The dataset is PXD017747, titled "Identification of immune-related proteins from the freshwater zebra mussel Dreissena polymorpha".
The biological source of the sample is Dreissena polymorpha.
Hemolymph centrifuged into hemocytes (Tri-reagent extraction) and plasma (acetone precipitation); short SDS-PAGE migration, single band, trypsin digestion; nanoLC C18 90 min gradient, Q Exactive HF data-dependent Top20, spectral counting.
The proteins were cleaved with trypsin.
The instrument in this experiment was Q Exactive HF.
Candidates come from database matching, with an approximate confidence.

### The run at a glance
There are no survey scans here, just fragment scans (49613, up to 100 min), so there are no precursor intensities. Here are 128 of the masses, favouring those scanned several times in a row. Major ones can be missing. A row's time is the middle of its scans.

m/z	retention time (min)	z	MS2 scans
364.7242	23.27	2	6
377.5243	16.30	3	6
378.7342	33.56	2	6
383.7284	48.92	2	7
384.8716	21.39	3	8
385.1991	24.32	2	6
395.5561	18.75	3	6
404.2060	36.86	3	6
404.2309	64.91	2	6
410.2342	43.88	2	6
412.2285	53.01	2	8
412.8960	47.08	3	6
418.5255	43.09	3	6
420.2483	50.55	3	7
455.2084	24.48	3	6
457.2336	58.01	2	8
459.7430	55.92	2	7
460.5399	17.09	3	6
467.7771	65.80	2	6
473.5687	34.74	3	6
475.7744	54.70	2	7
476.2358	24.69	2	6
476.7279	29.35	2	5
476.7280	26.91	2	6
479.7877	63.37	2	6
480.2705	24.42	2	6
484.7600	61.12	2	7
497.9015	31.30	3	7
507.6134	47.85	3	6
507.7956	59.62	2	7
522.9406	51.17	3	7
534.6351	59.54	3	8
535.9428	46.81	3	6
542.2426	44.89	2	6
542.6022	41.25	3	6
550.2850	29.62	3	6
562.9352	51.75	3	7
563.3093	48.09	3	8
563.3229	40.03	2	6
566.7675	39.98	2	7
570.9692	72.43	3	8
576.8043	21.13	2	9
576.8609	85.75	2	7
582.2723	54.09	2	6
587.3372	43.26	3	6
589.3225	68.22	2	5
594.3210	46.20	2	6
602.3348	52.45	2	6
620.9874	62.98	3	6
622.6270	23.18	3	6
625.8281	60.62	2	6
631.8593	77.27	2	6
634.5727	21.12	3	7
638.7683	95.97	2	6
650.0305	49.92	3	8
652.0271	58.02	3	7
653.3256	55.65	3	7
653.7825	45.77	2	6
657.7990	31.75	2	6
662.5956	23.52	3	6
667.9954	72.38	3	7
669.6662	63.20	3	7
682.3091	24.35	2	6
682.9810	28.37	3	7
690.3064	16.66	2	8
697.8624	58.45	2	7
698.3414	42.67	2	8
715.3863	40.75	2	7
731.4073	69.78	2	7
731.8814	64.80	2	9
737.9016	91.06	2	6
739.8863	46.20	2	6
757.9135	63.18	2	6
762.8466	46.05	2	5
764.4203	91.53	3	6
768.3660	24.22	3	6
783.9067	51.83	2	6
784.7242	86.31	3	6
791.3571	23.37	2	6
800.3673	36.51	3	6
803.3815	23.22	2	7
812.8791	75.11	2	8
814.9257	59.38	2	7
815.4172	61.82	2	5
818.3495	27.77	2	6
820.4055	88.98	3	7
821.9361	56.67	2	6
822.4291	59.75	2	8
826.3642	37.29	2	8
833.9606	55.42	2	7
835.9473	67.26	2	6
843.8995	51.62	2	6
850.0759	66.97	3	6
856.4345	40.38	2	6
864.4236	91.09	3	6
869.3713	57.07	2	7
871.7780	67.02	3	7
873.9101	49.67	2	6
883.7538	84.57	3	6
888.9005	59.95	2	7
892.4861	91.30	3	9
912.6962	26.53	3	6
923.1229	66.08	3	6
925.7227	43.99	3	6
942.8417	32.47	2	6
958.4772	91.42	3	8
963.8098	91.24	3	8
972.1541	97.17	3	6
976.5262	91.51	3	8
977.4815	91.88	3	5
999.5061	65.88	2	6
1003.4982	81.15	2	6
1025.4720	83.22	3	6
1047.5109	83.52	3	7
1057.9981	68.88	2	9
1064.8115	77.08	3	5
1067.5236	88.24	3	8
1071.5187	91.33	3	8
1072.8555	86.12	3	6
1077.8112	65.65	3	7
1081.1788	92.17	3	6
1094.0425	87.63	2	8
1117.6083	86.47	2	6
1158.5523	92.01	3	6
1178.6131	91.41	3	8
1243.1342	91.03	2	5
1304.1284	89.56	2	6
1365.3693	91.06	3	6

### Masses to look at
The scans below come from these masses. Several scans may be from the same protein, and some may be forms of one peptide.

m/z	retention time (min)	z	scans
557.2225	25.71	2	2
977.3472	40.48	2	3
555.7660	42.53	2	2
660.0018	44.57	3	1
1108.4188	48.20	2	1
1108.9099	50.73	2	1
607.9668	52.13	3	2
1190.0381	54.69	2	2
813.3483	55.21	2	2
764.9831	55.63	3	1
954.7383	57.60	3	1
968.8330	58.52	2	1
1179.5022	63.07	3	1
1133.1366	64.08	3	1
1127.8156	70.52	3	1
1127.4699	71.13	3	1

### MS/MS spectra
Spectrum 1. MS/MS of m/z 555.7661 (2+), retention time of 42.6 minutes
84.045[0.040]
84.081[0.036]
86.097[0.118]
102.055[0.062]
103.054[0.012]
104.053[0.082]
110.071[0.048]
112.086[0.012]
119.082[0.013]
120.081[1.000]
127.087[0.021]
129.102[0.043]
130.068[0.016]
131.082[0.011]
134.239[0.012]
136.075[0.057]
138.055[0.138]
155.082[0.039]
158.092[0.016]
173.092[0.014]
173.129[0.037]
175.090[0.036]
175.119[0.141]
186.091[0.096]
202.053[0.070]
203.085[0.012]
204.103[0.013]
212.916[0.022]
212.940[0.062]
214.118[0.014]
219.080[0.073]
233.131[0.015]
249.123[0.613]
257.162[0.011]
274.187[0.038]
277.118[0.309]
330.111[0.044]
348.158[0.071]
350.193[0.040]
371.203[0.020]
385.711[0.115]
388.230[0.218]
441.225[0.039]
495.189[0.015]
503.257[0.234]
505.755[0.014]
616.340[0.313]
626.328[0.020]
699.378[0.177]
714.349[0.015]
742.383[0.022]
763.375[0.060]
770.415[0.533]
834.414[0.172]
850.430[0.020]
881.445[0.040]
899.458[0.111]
Fragment assignments: 120.081 = immonium F, 249.123 = a2, 770.415 = y7-CH4SO, 616.340 = y5, 277.118 = b2, 503.257 = y4, 388.230 = y3, 699.378 = y6-CH4SO, 834.414 = y7, 175.119 = y1, 86.097 = immonium L/I, 899.458 = y8-CH4SO, 104.053 = immonium M, 219.080 = int(AM[Oxidation]), 348.158 = b3, 102.055 = immonium E, 763.375 = y6, 84.045 = immonium E-H2O, 274.187 = y2, 371.203 = y3-NH3, 158.092 = y1-NH3, 495.189 = b4, 214.118 = int(NV), 112.086 = immonium R-NH3, 257.162 = y2-NH3
Plausible peptides:
1. FEAM[Oxidation]IDNVR (prob. 99%)

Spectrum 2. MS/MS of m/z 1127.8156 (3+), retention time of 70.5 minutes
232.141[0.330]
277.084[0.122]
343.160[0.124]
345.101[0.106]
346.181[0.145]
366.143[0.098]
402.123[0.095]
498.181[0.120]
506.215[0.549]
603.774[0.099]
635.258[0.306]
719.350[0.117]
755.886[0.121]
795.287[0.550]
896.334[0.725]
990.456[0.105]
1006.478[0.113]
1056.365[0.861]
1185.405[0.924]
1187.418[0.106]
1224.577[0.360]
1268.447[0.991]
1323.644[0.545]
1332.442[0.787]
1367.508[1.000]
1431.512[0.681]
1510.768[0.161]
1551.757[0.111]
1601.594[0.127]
Fragment assignments: 1367.508 = y11-CH4SO, 1268.447 = y10-CH4SO, 1185.405 = y9, 1056.365 = y8, 1332.442 = y10, 896.334 = y7, 1431.512 = y11, 795.287 = y6, 506.215 = y4, 1323.644 = b12, 1224.577 = b11, 232.141 = y2, 635.258 = y5, 346.181 = y3, 343.160 = int(LND), 277.084 = int(M[Oxidation]E), 1006.478 = b9, 345.101 = int(NDD), 402.123 = int(NDDG)
Plausible peptides:
1. GKWYAGNTQFAVLNDDGIVM[Oxidation]EC[Carbamidomethyl]TC[Carbamidomethyl]EC[Carbamidomethyl]NGR (prob. 99%)

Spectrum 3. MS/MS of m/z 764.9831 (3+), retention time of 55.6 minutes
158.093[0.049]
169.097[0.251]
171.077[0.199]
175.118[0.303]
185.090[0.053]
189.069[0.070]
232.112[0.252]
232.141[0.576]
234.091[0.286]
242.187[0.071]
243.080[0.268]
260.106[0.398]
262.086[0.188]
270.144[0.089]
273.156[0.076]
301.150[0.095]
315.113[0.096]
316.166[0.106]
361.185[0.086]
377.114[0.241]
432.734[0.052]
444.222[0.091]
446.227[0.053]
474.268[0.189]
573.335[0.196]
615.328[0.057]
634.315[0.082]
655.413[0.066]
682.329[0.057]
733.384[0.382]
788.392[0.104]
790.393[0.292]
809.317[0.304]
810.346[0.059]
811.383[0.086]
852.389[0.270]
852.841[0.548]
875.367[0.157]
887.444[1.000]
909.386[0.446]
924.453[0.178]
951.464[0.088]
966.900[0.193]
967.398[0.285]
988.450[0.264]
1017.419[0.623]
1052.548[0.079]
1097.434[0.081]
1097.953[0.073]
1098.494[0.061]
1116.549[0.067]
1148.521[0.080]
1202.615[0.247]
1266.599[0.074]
Fragment assignments: 887.444 = y8, 1017.419 = y18++, 232.141 = y2, 852.841 = y15++, 909.386 = y16++, 260.106 = b2, 809.317 = y14++, 175.118 = y1, 790.393 = y7, 234.091 = int(C[Carbamidomethyl]T-CO), 967.398 = y17++ isotope, 232.112 = a2, 377.114 = int(C[Carbamidomethyl]TD), 573.335 = y5, 966.900 = y17++, 474.268 = y4, 262.086 = int(C[Carbamidomethyl]T), 315.113 = int(C[Carbamidomethyl]PG), 444.222 = y8++, 361.185 = y3, 1097.434 = y19++, 1148.521 = y10, 158.093 = y1-NH3
Plausible peptides:
1. VC[Carbamidomethyl]TDLSGC[Carbamidomethyl]TETC[Carbamidomethyl]PGC[Carbamidomethyl]VIEGR, carrying a sodium ion in place of a proton (+21.982 Da) at an undetermined site (prob. 90%)

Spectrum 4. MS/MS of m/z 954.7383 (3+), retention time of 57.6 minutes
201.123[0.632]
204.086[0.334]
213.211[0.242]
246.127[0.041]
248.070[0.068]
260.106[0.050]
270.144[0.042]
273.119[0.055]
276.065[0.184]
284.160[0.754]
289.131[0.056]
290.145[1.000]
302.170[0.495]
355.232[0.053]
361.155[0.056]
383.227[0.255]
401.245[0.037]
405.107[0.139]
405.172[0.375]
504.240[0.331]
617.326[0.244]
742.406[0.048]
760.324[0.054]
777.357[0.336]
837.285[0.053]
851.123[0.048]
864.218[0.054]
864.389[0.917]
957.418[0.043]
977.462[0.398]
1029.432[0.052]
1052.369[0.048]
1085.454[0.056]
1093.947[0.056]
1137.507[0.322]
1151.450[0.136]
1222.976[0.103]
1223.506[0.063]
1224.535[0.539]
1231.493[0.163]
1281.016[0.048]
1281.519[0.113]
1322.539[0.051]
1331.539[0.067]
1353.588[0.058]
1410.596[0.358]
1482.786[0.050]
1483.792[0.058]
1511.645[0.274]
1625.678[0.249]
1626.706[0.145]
Fragment assignments: 290.145 = y2, 864.389 = y7, 284.160 = b3-H2O, 201.123 = b2, 1224.535 = y10, 302.170 = b3, 977.462 = y8, 405.172 = y3, 1410.596 = y12, 777.357 = y6, 504.240 = y4, 1137.507 = y9, 1511.645 = y13, 383.227 = b4-H2O, 1625.678 = y14, 617.326 = y5, 276.065 = int(C[Carbamidomethyl]D), 1231.493 = y21++, 405.107 = int(C[Carbamidomethyl]DE), 1151.450 = y20++, 1281.519 = y22++ isotope, 1222.976 = y21-NH3++, 248.070 = int(SC[Carbamidomethyl]), 1331.539 = y23++, 1353.588 = y11, 361.155 = int(TVC[Carbamidomethyl]), 1093.947 = y19++, 1085.454 = y19-NH3++, 289.131 = int(C[Carbamidomethyl]K), 273.119 = y2-NH3, 760.324 = y6-NH3, 1029.432 = y18++, 1322.539 = y23-H2O++, 260.106 = int(VC[Carbamidomethyl]), 1281.016 = y22++, 957.418 = y16++, 401.245 = b4
Plausible peptides:
1. SITVC[Carbamidomethyl]DESGC[Carbamidomethyl]KNTGESC[Carbamidomethyl]LSC[Carbamidomethyl]IVDDR (prob. 99%)

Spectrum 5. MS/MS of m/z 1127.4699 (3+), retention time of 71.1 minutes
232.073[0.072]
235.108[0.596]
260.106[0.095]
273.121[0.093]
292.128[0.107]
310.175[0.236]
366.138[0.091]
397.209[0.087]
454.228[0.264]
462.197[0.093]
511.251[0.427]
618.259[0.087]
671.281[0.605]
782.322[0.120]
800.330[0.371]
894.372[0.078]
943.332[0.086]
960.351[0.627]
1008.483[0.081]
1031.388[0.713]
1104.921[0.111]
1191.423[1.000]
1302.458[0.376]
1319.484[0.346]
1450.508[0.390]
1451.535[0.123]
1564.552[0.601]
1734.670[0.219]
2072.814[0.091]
Fragment assignments: 1191.423 = y10, 1031.388 = y9, 960.351 = y8, 671.281 = y6, 1564.552 = y13, 235.108 = b2, 511.251 = y5, 1450.508 = y12, 1302.458 = y11-NH3, 800.330 = y7, 1319.484 = y11, 454.228 = y4, 310.175 = y2, 1734.670 = y15, 782.322 = y7-H2O, 1104.921 = y19++, 292.128 = b3, 260.106 = int(MQ), 273.121 = int(GNT), 618.259 = b6-NH3, 397.209 = y3, 943.332 = y8-NH3, 894.372 = b8-NH3, 232.073 = int(C[Carbamidomethyl]A)
Plausible peptides:
1. YAGNTQFEIFHSSYGINMQC[Carbamidomethyl]AC[Carbamidomethyl]EC[Carbamidomethyl]GGSYK selected as M+1 (prob. 90%)
2. YAGN[Deamidated]TQFEIFHSSYGINMQC[Carbamidomethyl]AC[Carbamidomethyl]EC[Carbamidomethyl]GGSYK (prob. 5%)
A deamidated peptide is hard to tell from a heavier isotope of the unmodified one.

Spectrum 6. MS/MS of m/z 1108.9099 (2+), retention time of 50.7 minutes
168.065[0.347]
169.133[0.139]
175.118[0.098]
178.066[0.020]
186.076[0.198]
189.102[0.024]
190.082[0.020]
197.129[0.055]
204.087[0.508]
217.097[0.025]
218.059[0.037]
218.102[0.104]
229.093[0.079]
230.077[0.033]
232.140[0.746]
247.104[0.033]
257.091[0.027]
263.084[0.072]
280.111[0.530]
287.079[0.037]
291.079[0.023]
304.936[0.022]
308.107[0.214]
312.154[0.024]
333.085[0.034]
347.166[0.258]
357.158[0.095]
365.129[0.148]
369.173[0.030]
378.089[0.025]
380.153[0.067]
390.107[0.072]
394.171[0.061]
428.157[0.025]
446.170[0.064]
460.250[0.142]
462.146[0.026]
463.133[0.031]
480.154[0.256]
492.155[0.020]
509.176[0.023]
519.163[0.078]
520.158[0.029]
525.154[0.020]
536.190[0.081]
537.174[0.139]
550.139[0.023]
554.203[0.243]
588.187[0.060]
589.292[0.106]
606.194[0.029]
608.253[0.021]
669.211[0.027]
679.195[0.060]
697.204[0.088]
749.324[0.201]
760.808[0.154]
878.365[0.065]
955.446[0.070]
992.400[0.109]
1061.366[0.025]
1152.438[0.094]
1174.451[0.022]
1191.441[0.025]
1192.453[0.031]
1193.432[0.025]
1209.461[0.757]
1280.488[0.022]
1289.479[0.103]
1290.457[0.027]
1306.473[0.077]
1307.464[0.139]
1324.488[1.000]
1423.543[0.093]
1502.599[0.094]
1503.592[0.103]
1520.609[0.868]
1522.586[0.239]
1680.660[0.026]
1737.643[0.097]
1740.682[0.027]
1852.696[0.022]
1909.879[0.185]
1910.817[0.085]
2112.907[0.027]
Fragment assignments: 1324.488 = y11, 1520.609 = y13, 1209.461 = y10, 232.140 = y2, 280.111 = a2, 347.166 = y3, 480.154 = b4, 308.107 = b2, 749.324 = y6, 760.808 = y13++, 365.129 = b3, 460.250 = y4, 537.174 = b5, 169.133 = int(PV-CO), 1307.464 = y11-NH3, 992.400 = y8, 589.292 = y5, 1503.592 = y13-NH3, 175.118 = y1, 1737.643 = y15, 357.158 = int(C[Carbamidomethyl]PV), 1152.438 = y9, 1502.599 = y13-H2O, 1423.543 = y12, 697.204 = b6, 519.163 = b5-H2O, 1306.473 = y11-H2O, 390.107 = int(GDGC[Carbamidomethyl]), 878.365 = y7, 679.195 = b6-H2O, 197.129 = int(PV), 218.059 = int(GC[Carbamidomethyl]), 333.085 = int(DGC[Carbamidomethyl]), 230.077 = int(GDG), 1192.453 = y10-H2O isotope, 369.173 = int(PVN[Deamidated]G), 669.211 = a6, 462.146 = b4-H2O, 1191.441 = y10-H2O, 312.154 = int(PVN[Deamidated]), 1852.696 = y16
Plausible peptides:
1. C[Carbamidomethyl]FGDGC[Carbamidomethyl]PVN[Deamidated]GC[Carbamidomethyl]NEC[Carbamidomethyl]EIDGR (prob. 99%)

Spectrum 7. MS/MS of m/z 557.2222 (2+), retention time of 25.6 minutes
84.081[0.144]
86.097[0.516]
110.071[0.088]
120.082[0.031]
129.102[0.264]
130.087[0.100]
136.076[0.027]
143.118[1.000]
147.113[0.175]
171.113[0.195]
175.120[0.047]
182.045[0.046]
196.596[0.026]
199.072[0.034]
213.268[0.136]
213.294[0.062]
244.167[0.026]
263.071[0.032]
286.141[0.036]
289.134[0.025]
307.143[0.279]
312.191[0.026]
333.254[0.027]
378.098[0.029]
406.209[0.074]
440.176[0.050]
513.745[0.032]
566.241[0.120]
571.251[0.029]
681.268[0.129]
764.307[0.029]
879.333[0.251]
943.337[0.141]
Fragment assignments: 143.118 = a2, 86.097 = immonium L/I, 307.143 = y2, 129.102 = y1-H2O, 879.333 = y7-CH4SO, 171.113 = b2, 147.113 = y1, 84.081 = immonium K-NH3, 943.337 = y7, 681.268 = y5, 566.241 = y4, 130.087 = y1-NH3, 406.209 = y3, 286.141 = b3, 263.071 = int(DM[Oxidation]), 378.098 = int(DM[Oxidation]D), 764.307 = y6-CH4SO, 289.134 = y2-H2O
Plausible peptides:
1. GIDM[Oxidation]DC[Carbamidomethyl]VC[Carbamidomethyl]K (prob. 99%)

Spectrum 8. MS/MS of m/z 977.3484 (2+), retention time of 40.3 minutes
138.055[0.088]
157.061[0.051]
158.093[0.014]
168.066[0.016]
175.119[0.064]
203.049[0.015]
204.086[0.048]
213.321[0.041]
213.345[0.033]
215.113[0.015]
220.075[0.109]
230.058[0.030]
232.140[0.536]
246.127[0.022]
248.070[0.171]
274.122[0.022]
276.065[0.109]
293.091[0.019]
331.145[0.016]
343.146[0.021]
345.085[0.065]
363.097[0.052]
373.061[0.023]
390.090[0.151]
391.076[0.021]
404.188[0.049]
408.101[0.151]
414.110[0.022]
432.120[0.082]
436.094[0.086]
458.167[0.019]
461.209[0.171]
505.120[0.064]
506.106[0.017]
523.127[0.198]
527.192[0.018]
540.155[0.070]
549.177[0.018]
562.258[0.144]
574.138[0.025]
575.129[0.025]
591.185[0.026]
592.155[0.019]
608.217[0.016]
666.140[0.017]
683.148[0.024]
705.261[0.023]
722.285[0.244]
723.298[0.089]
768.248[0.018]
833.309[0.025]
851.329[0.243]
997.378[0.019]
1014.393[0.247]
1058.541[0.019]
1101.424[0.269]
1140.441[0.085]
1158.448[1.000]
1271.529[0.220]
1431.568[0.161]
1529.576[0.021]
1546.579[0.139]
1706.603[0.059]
Fragment assignments: 1158.448 = y11, 232.140 = y2, 1101.424 = y10, 1014.393 = y9, 722.285 = y7, 851.329 = y8, 1271.529 = y12, 523.127 = b4, 461.209 = y5, 248.070 = b2, 1431.568 = y13, 390.090 = b3-H2O, 408.101 = b3, 562.258 = y6, 1546.579 = y14, 276.065 = int(C[Carbamidomethyl]D), 220.075 = a2, 436.094 = int(C[Carbamidomethyl]DC[Carbamidomethyl]), 1140.441 = y11-H2O, 345.085 = int(SC[Carbamidomethyl]D-H2O), 505.120 = b4-H2O, 175.119 = y1, 1706.603 = y15, 363.097 = int(SC[Carbamidomethyl]D), 404.188 = y4, 230.058 = b2-H2O, 705.261 = y7-NH3, 246.127 = int(C[Carbamidomethyl]L-CO), 274.122 = int(C[Carbamidomethyl]L), 1529.576 = y14-NH3, 549.177 = int(C[Carbamidomethyl]DC[Carbamidomethyl]L), 331.145 = int(C[Carbamidomethyl]LG), 215.113 = y2-NH3, 158.093 = y1-NH3
Plausible peptides:
1. C[Carbamidomethyl]SC[Carbamidomethyl]DC[Carbamidomethyl]LGSYEC[Carbamidomethyl]TGGDGR (prob. 99%)

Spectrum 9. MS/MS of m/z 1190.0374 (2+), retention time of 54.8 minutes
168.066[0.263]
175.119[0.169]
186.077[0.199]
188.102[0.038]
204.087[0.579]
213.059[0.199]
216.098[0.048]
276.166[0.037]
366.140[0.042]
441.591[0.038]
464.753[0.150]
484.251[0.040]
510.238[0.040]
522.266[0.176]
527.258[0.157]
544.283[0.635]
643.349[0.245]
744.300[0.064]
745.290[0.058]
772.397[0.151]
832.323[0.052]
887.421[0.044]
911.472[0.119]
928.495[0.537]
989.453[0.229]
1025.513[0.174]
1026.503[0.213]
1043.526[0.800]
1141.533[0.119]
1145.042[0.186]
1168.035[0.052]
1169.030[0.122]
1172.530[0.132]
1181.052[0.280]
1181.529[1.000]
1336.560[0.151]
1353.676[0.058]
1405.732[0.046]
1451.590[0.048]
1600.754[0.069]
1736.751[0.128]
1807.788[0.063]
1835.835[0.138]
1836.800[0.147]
Fragment assignments: 1181.529 = precursor-NH3++, 1043.526 = y9, 544.283 = y5, 928.495 = y8, 1181.052 = precursor-H2O++, 643.349 = y6, 989.453 = y17++, 1026.503 = y9-NH3, 1025.513 = y9-H2O, 175.119 = y1, 527.258 = y5-NH3, 1336.560 = b12, 772.397 = y7, 1736.751 = b15, 1141.533 = y10-NH3, 911.472 = y8-NH3, 1600.754 = y14-NH3, 744.300 = b7-H2O, 745.290 = b7-NH3, 1353.676 = y12-NH3, 832.323 = b8-NH3, 1451.590 = b13, 216.098 = b2, 188.102 = a2, 276.166 = y2
Plausible peptides:
1. NTGESC[Carbamidomethyl]LSC[Carbamidomethyl]IVDDREVPGNTR (prob. 90%)

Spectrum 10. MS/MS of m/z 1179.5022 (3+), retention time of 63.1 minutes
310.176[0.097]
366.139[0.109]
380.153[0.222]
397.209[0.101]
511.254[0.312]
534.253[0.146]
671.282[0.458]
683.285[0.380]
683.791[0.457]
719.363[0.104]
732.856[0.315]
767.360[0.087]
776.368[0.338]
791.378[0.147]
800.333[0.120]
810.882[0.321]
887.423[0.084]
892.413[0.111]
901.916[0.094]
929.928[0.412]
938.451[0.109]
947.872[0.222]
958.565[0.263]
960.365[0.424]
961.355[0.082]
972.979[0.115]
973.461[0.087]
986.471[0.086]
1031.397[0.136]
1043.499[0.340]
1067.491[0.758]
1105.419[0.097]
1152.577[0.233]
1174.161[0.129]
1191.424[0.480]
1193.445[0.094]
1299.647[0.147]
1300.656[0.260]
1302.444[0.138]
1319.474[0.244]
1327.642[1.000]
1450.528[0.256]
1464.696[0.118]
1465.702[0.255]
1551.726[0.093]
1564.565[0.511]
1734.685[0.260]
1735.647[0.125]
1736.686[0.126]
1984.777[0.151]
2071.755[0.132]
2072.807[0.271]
Fragment assignments: 1327.642 = b11, 1067.491 = b9, 1564.565 = y13, 1191.424 = y10, 671.282 = y6, 960.365 = y8, 929.928 = b16++, 1043.499 = b18++, 776.368 = b13++, 810.882 = b14-H2O++, 732.856 = b12++, 511.254 = y5, 1300.656 = a11 isotope, 1734.685 = y15, 1450.528 = y12, 1465.702 = b12 isotope, 1319.474 = y11, 1984.777 = y17, 1299.647 = a11, 791.378 = b7, 534.253 = b9++, 1302.444 = y11-NH3, 1031.397 = y9, 800.333 = y7, 1464.696 = b12, 892.413 = b15-H2O++, 938.451 = b8, 397.209 = y3, 310.176 = y2, 1551.726 = b13, 767.360 = b13-H2O++, 986.471 = b17++
Plausible peptides:
1. RYAGNTQFEIFHSSYGINMQC[Carbamidomethyl]AC[Carbamidomethyl]EC[Carbamidomethyl]GGSYK selected as M+1 (prob. 98%)

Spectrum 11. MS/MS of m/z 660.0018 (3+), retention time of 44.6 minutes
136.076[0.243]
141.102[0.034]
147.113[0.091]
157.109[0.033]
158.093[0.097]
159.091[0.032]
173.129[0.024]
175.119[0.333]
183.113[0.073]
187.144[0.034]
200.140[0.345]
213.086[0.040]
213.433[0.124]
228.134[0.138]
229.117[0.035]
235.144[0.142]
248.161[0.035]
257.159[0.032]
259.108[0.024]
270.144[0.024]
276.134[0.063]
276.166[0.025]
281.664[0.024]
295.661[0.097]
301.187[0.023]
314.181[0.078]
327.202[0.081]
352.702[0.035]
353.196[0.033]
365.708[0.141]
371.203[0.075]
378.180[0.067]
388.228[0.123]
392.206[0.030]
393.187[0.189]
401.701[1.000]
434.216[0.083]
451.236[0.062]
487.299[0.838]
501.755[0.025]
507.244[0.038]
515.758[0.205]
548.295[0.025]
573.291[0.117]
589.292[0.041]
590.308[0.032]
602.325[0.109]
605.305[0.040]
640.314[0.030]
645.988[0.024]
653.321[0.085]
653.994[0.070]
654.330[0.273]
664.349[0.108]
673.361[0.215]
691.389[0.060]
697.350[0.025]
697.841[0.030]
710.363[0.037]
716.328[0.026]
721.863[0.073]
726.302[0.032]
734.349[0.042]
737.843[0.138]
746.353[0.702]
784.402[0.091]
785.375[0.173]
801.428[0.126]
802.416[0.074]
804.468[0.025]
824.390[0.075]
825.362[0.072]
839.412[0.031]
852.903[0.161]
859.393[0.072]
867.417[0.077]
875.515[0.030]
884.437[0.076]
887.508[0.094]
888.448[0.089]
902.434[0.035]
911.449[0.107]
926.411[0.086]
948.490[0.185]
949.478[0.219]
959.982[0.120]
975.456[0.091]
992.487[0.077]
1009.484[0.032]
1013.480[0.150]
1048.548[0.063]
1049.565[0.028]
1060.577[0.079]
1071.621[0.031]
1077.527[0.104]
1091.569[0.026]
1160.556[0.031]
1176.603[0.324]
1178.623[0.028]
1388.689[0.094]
Fragment assignments: 401.701 = b6++, 487.299 = y5, 746.353 = b12++, 175.119 = y1, 1176.603 = y11, 654.330 = precursor-NH3+++, 136.076 = immonium Y, 673.361 = y7, 515.758 = b8++, 393.187 = b6-NH3++, 948.490 = y9, 785.375 = b6-NH3, 852.903 = b15++, 1013.480 = b8-NH3, 737.843 = b12-NH3++, 801.428 = y8, 388.228 = y4, 573.291 = b4-NH3, 602.325 = y6, 911.449 = y16++, 1077.527 = y10, 295.661 = b4++, 158.093 = y1-NH3, 1388.689 = y13, 784.402 = y8-NH3, 653.321 = b10++, 434.216 = b3, 314.181 = y3-NH3, 884.437 = b7-NH3, 824.390 = b14++, 371.203 = y4-NH3, 653.994 = precursor-H2O+++, 276.134 = int(FQ), 451.236 = b7++, 589.292 = b9++, 213.086 = int(PD), 507.244 = b8-NH3++, 229.117 = int(VE), 902.434 = b16++, 157.109 = y1-H2O, 590.308 = b4, 257.159 = y2-NH3, 1160.556 = b9-NH3, 392.206 = y8-H2O++, 716.328 = int(PDVEFQ)
Plausible peptides:
1. RYNRPDVEFQADVGGVR (prob. 99%)

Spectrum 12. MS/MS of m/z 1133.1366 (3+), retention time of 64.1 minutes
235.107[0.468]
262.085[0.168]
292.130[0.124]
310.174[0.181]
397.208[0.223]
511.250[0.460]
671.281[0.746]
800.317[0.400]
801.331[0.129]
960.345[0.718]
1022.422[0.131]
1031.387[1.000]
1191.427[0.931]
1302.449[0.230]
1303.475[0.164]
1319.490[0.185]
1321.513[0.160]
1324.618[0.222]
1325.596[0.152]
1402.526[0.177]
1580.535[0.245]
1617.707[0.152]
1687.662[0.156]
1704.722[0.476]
Fragment assignments: 1031.387 = y9, 1191.427 = y10, 671.281 = y6, 960.345 = y8, 235.107 = b2, 511.250 = y5, 800.317 = y7, 1580.535 = y13, 1302.449 = y11-NH3, 397.208 = y3, 1319.490 = y11, 310.174 = y2, 262.085 = int(NM[Oxidation]), 292.130 = b3
Plausible peptides:
1. YAGNTQFEIFHSSYGINM[Oxidation]QC[Carbamidomethyl]AC[Carbamidomethyl]EC[Carbamidomethyl]GGSYK selected as M+2 (prob. 80%)

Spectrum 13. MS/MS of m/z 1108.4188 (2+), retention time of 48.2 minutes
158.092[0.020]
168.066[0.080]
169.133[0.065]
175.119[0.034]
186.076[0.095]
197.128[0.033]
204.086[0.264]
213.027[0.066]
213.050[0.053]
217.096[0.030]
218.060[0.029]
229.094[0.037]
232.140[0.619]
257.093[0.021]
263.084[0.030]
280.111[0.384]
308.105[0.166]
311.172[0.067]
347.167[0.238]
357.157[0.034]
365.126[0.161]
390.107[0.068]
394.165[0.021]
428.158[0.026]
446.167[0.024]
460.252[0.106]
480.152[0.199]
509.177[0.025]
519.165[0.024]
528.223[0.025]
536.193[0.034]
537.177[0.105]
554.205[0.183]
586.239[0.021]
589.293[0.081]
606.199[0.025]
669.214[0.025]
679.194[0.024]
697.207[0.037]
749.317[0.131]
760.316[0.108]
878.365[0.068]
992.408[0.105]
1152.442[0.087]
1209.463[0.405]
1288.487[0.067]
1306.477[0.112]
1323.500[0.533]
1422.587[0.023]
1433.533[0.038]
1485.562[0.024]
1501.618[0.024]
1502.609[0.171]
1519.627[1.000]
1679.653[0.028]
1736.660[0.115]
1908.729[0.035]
Compared with scan 6, the neutral mass is about 0.98 Da lighter. Recurring here: that scan's y3, y4, y5, y6, y7, y8, y9 and y10. Shifted by that mass, divided by the ion's charge: scan 6's y11 to 1323.500, y12 to 1422.587, y13 to 1519.627, y13++ to 760.316, y15 to 1736.660.
Fragment assignments: 1519.627 = y13, 232.140 = y2, 1323.500 = y11, 1209.463 = y10, 280.111 = a2, 347.167 = y3, 480.152 = b4, 1502.609 = y13-NH3, 308.105 = b2, 365.126 = b3, 749.317 = y6, 1736.660 = y15, 1306.477 = y11-NH3, 760.316 = y13++, 460.252 = y4, 992.408 = y8, 537.177 = b5, 1152.442 = y9, 589.293 = y5, 390.107 = int(GDGC[Carbamidomethyl]), 878.365 = y7, 311.172 = int(PVN), 169.133 = int(PV-CO), 697.207 = b6, 1908.729 = y17, 175.119 = y1, 357.157 = int(C[Carbamidomethyl]PV), 197.128 = int(PV), 218.060 = int(GC[Carbamidomethyl]), 1679.653 = y14, 509.177 = a5, 528.223 = int(PVNGC[Carbamidomethyl]), 669.214 = a6, 1501.618 = y13-H2O, 679.194 = b6-H2O, 519.165 = b5-H2O, 1422.587 = y12, 158.092 = y1-NH3
Plausible peptides:
1. C[Carbamidomethyl]FGDGC[Carbamidomethyl]PVNGC[Carbamidomethyl]NEC[Carbamidomethyl]EIDGR (prob. 99%)

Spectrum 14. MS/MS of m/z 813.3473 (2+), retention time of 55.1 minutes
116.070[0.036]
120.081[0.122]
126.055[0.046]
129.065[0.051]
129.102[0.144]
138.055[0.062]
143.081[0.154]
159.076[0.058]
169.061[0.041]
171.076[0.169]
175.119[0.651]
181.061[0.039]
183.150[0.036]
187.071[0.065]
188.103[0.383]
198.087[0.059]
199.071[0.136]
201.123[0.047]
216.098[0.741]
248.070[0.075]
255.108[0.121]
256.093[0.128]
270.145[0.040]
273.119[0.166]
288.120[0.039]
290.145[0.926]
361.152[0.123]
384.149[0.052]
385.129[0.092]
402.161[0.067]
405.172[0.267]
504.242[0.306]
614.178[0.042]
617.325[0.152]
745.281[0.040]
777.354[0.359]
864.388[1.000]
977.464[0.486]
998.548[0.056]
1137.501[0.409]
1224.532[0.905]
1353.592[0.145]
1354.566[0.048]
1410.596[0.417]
Against scan 9, the neutral mass is about 753.38 Da lighter. Recurring here: that scan's b2 and y1. Moved by the same mass: scan 9's y9 to 290.145 (y2 here).
Fragment assignments: 864.388 = y7, 290.145 = y2, 1224.532 = y10, 216.098 = b2, 175.119 = y1, 977.464 = y8, 1410.596 = y12, 1137.501 = y9, 188.103 = a2, 777.354 = y6, 504.242 = y4, 405.172 = y3, 273.119 = b3, 617.325 = y5, 199.071 = b2-NH3, 256.093 = b3-NH3, 361.152 = int(SC[Carbamidomethyl]L), 255.108 = b3-H2O, 248.070 = int(SC[Carbamidomethyl]), 402.161 = b4, 187.071 = int(GE), 198.087 = b2-H2O, 159.076 = int(TG), 384.149 = b4-H2O, 201.123 = int(LS), 169.061 = int(GE-H2O), 745.281 = b7-NH3, 288.120 = int(TGE)
Plausible peptides:
1. NTGESC[Carbamidomethyl]LSC[Carbamidomethyl]IVDDR (prob. 99%)

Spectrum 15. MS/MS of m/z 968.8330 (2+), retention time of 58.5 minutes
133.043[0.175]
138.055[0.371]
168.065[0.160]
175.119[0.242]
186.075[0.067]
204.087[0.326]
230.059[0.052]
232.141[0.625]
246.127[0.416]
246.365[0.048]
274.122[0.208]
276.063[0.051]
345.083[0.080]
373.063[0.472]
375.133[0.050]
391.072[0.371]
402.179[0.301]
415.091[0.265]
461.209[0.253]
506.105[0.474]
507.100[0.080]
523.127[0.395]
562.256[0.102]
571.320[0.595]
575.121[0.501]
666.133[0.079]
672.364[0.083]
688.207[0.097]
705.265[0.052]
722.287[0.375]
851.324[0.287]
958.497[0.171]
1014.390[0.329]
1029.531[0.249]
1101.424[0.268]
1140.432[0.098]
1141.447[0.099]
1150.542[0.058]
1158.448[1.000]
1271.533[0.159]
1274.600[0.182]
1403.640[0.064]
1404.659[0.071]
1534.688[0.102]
Compared with scan 8, this peptide measures about 17.03 Da lighter. Shared peaks include that scan's y5, y6, y7, y8, y9, y10, y11 and y12. Shifted by that mass: that scan's b3 to 391.072, b4 to 506.105.
Fragment assignments: 1158.448 = y11, 232.141 = y2, 506.105 = b4, 373.063 = b3-H2O, 246.127 = int(C[Carbamidomethyl]L-CO), 523.127 = int(SC[Carbamidomethyl]DC[Carbamidomethyl]), 722.287 = y7, 391.072 = b3, 1014.390 = y9, 851.324 = y8, 1101.424 = y10, 461.209 = y5, 175.119 = y1, 274.122 = int(C[Carbamidomethyl]L), 133.043 = immonium C(cam), 1271.533 = y12, 562.256 = y6, 1140.432 = y11-H2O, 666.133 = b5, 705.265 = y7-NH3, 276.063 = int(C[Carbamidomethyl]D)
Plausible peptides:
1. C[Pyro-carbamidomethyl]SC[Carbamidomethyl]DC[Carbamidomethyl]LGSYEC[Carbamidomethyl]TGGDGR (prob. 75%)

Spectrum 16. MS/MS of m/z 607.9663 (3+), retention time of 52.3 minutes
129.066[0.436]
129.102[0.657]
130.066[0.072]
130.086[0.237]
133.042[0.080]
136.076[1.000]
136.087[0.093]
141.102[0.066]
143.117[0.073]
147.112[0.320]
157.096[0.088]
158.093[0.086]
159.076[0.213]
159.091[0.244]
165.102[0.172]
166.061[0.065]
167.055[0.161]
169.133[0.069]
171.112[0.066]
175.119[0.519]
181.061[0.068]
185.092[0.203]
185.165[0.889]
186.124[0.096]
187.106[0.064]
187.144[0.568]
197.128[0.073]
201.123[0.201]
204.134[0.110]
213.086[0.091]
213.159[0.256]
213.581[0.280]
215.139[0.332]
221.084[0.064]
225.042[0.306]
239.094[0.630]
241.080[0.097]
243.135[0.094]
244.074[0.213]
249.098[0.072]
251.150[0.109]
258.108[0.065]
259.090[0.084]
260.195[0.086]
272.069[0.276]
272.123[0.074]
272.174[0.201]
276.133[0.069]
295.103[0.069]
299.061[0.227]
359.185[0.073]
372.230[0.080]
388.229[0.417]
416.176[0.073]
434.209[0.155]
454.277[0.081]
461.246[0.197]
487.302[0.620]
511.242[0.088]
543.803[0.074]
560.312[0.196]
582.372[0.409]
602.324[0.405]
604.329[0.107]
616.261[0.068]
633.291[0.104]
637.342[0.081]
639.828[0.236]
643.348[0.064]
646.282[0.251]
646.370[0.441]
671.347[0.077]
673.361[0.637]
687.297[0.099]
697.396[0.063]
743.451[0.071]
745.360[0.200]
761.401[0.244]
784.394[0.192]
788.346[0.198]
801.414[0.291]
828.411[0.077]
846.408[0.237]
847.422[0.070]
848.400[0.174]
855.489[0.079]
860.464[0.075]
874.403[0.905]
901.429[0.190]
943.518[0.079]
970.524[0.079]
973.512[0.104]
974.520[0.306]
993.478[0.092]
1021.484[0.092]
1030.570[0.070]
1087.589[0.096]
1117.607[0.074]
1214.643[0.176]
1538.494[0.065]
Relative to scan 11, the neutral mass is about 156.11 Da lighter. Shared peaks include that scan's y1, y4, y5, y6, y7 and y8. Moved by the same mass, divided by the ion's charge: scan 11's b4 to 434.209 (b3 here), b9++ to 511.242 (b8++ here).
Fragment assignments: 136.076 = immonium Y, 874.403 = b7, 673.361 = y7, 487.302 = y5, 175.119 = y1, 388.229 = y4, 602.324 = y6, 801.414 = y8, 646.282 = b5, 846.408 = a7, 745.360 = b6, 784.394 = y8-NH3, 434.209 = b3, 993.478 = a8, 1021.484 = b8, 511.242 = b8++, 158.093 = y1-NH3, 272.123 = int(DVG)
Plausible peptides:
1. YNRPDVEFQADVGGVR (prob. 99%)

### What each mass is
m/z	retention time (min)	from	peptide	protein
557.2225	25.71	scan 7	GIDM[Oxidation]DC[Carbamidomethyl]VC[Carbamidomethyl]K	Uncharacterized protein (A0A9D4RH80)
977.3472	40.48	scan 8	C[Carbamidomethyl]SC[Carbamidomethyl]DC[Carbamidomethyl]LGSYEC[Carbamidomethyl]TGGDGR	Uncharacterized protein (A0A9D4RH80)
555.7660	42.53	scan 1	FEAM[Oxidation]IDNVR	Uncharacterized protein (A0A9D4RH80)
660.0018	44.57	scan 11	RYNRPDVEFQADVGGVR	Uncharacterized protein (A0A9D4RH80)
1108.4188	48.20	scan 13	C[Carbamidomethyl]FGDGC[Carbamidomethyl]PVNGC[Carbamidomethyl]NEC[Carbamidomethyl]EIDGR	Uncharacterized protein (A0A9D4RH80)
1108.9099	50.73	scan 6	C[Carbamidomethyl]FGDGC[Carbamidomethyl]PVN[Deamidated]GC[Carbamidomethyl]NEC[Carbamidomethyl]EIDGR	Uncharacterized protein (A0A9D4RH80)
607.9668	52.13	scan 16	YNRPDVEFQADVGGVR	Uncharacterized protein (A0A9D4RH80)
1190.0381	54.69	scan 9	NTGESC[Carbamidomethyl]LSC[Carbamidomethyl]IVDDREVPGNTR	Uncharacterized protein (A0A9D4RH80)
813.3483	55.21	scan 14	NTGESC[Carbamidomethyl]LSC[Carbamidomethyl]IVDDR	Uncharacterized protein (A0A9D4RH80)
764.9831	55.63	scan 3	VC[Carbamidomethyl]TDLSGC[Carbamidomethyl]TETC[Carbamidomethyl]PGC[Carbamidomethyl]VIEGR plus a sodium ion in place of a proton (+21.982 Da), site not determined	Uncharacterized protein (A0A9D4RH80)
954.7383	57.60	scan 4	SITVC[Carbamidomethyl]DESGC[Carbamidomethyl]KNTGESC[Carbamidomethyl]LSC[Carbamidomethyl]IVDDR	Uncharacterized protein (A0A9D4RH80)
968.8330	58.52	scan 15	C[Pyro-carbamidomethyl]SC[Carbamidomethyl]DC[Carbamidomethyl]LGSYEC[Carbamidomethyl]TGGDGR (uncertain)	Uncharacterized protein (A0A9D4RH80), if the peptide is right
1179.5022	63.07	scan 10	RYAGNTQFEIFHSSYGINMQC[Carbamidomethyl]AC[Carbamidomethyl]EC[Carbamidomethyl]GGSYK selected as M+1	Uncharacterized protein (A0A9D4RH80)
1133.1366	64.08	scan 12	YAGNTQFEIFHSSYGINM[Oxidation]QC[Carbamidomethyl]AC[Carbamidomethyl]EC[Carbamidomethyl]GGSYK selected as M+2 (uncertain)	Uncharacterized protein (A0A9D4RH80), if the peptide is right
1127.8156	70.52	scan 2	GKWYAGNTQFAVLNDDGIVM[Oxidation]EC[Carbamidomethyl]TC[Carbamidomethyl]EC[Carbamidomethyl]NGR	Uncharacterized protein (A0A9D4RH80)
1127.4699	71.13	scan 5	YAGNTQFEIFHSSYGINMQC[Carbamidomethyl]AC[Carbamidomethyl]EC[Carbamidomethyl]GGSYK selected as M+1	Uncharacterized protein (A0A9D4RH80)

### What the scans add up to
- Scans 1, 2, 3, 4, 5, 6, 7, 8, 9, 10, 11, 13, 14 and 16: 13 peptides of Uncharacterized protein (DPMN_031324, A0A9D4RH80). These scans cover residues 1872-1888, 1909-1925, 1944-1993, 2003-2021, 2029-2037, 2078-2106, 2114-2145 and 2152-2160 of its 3067 residues. Scans 12 and 15 may belong here too.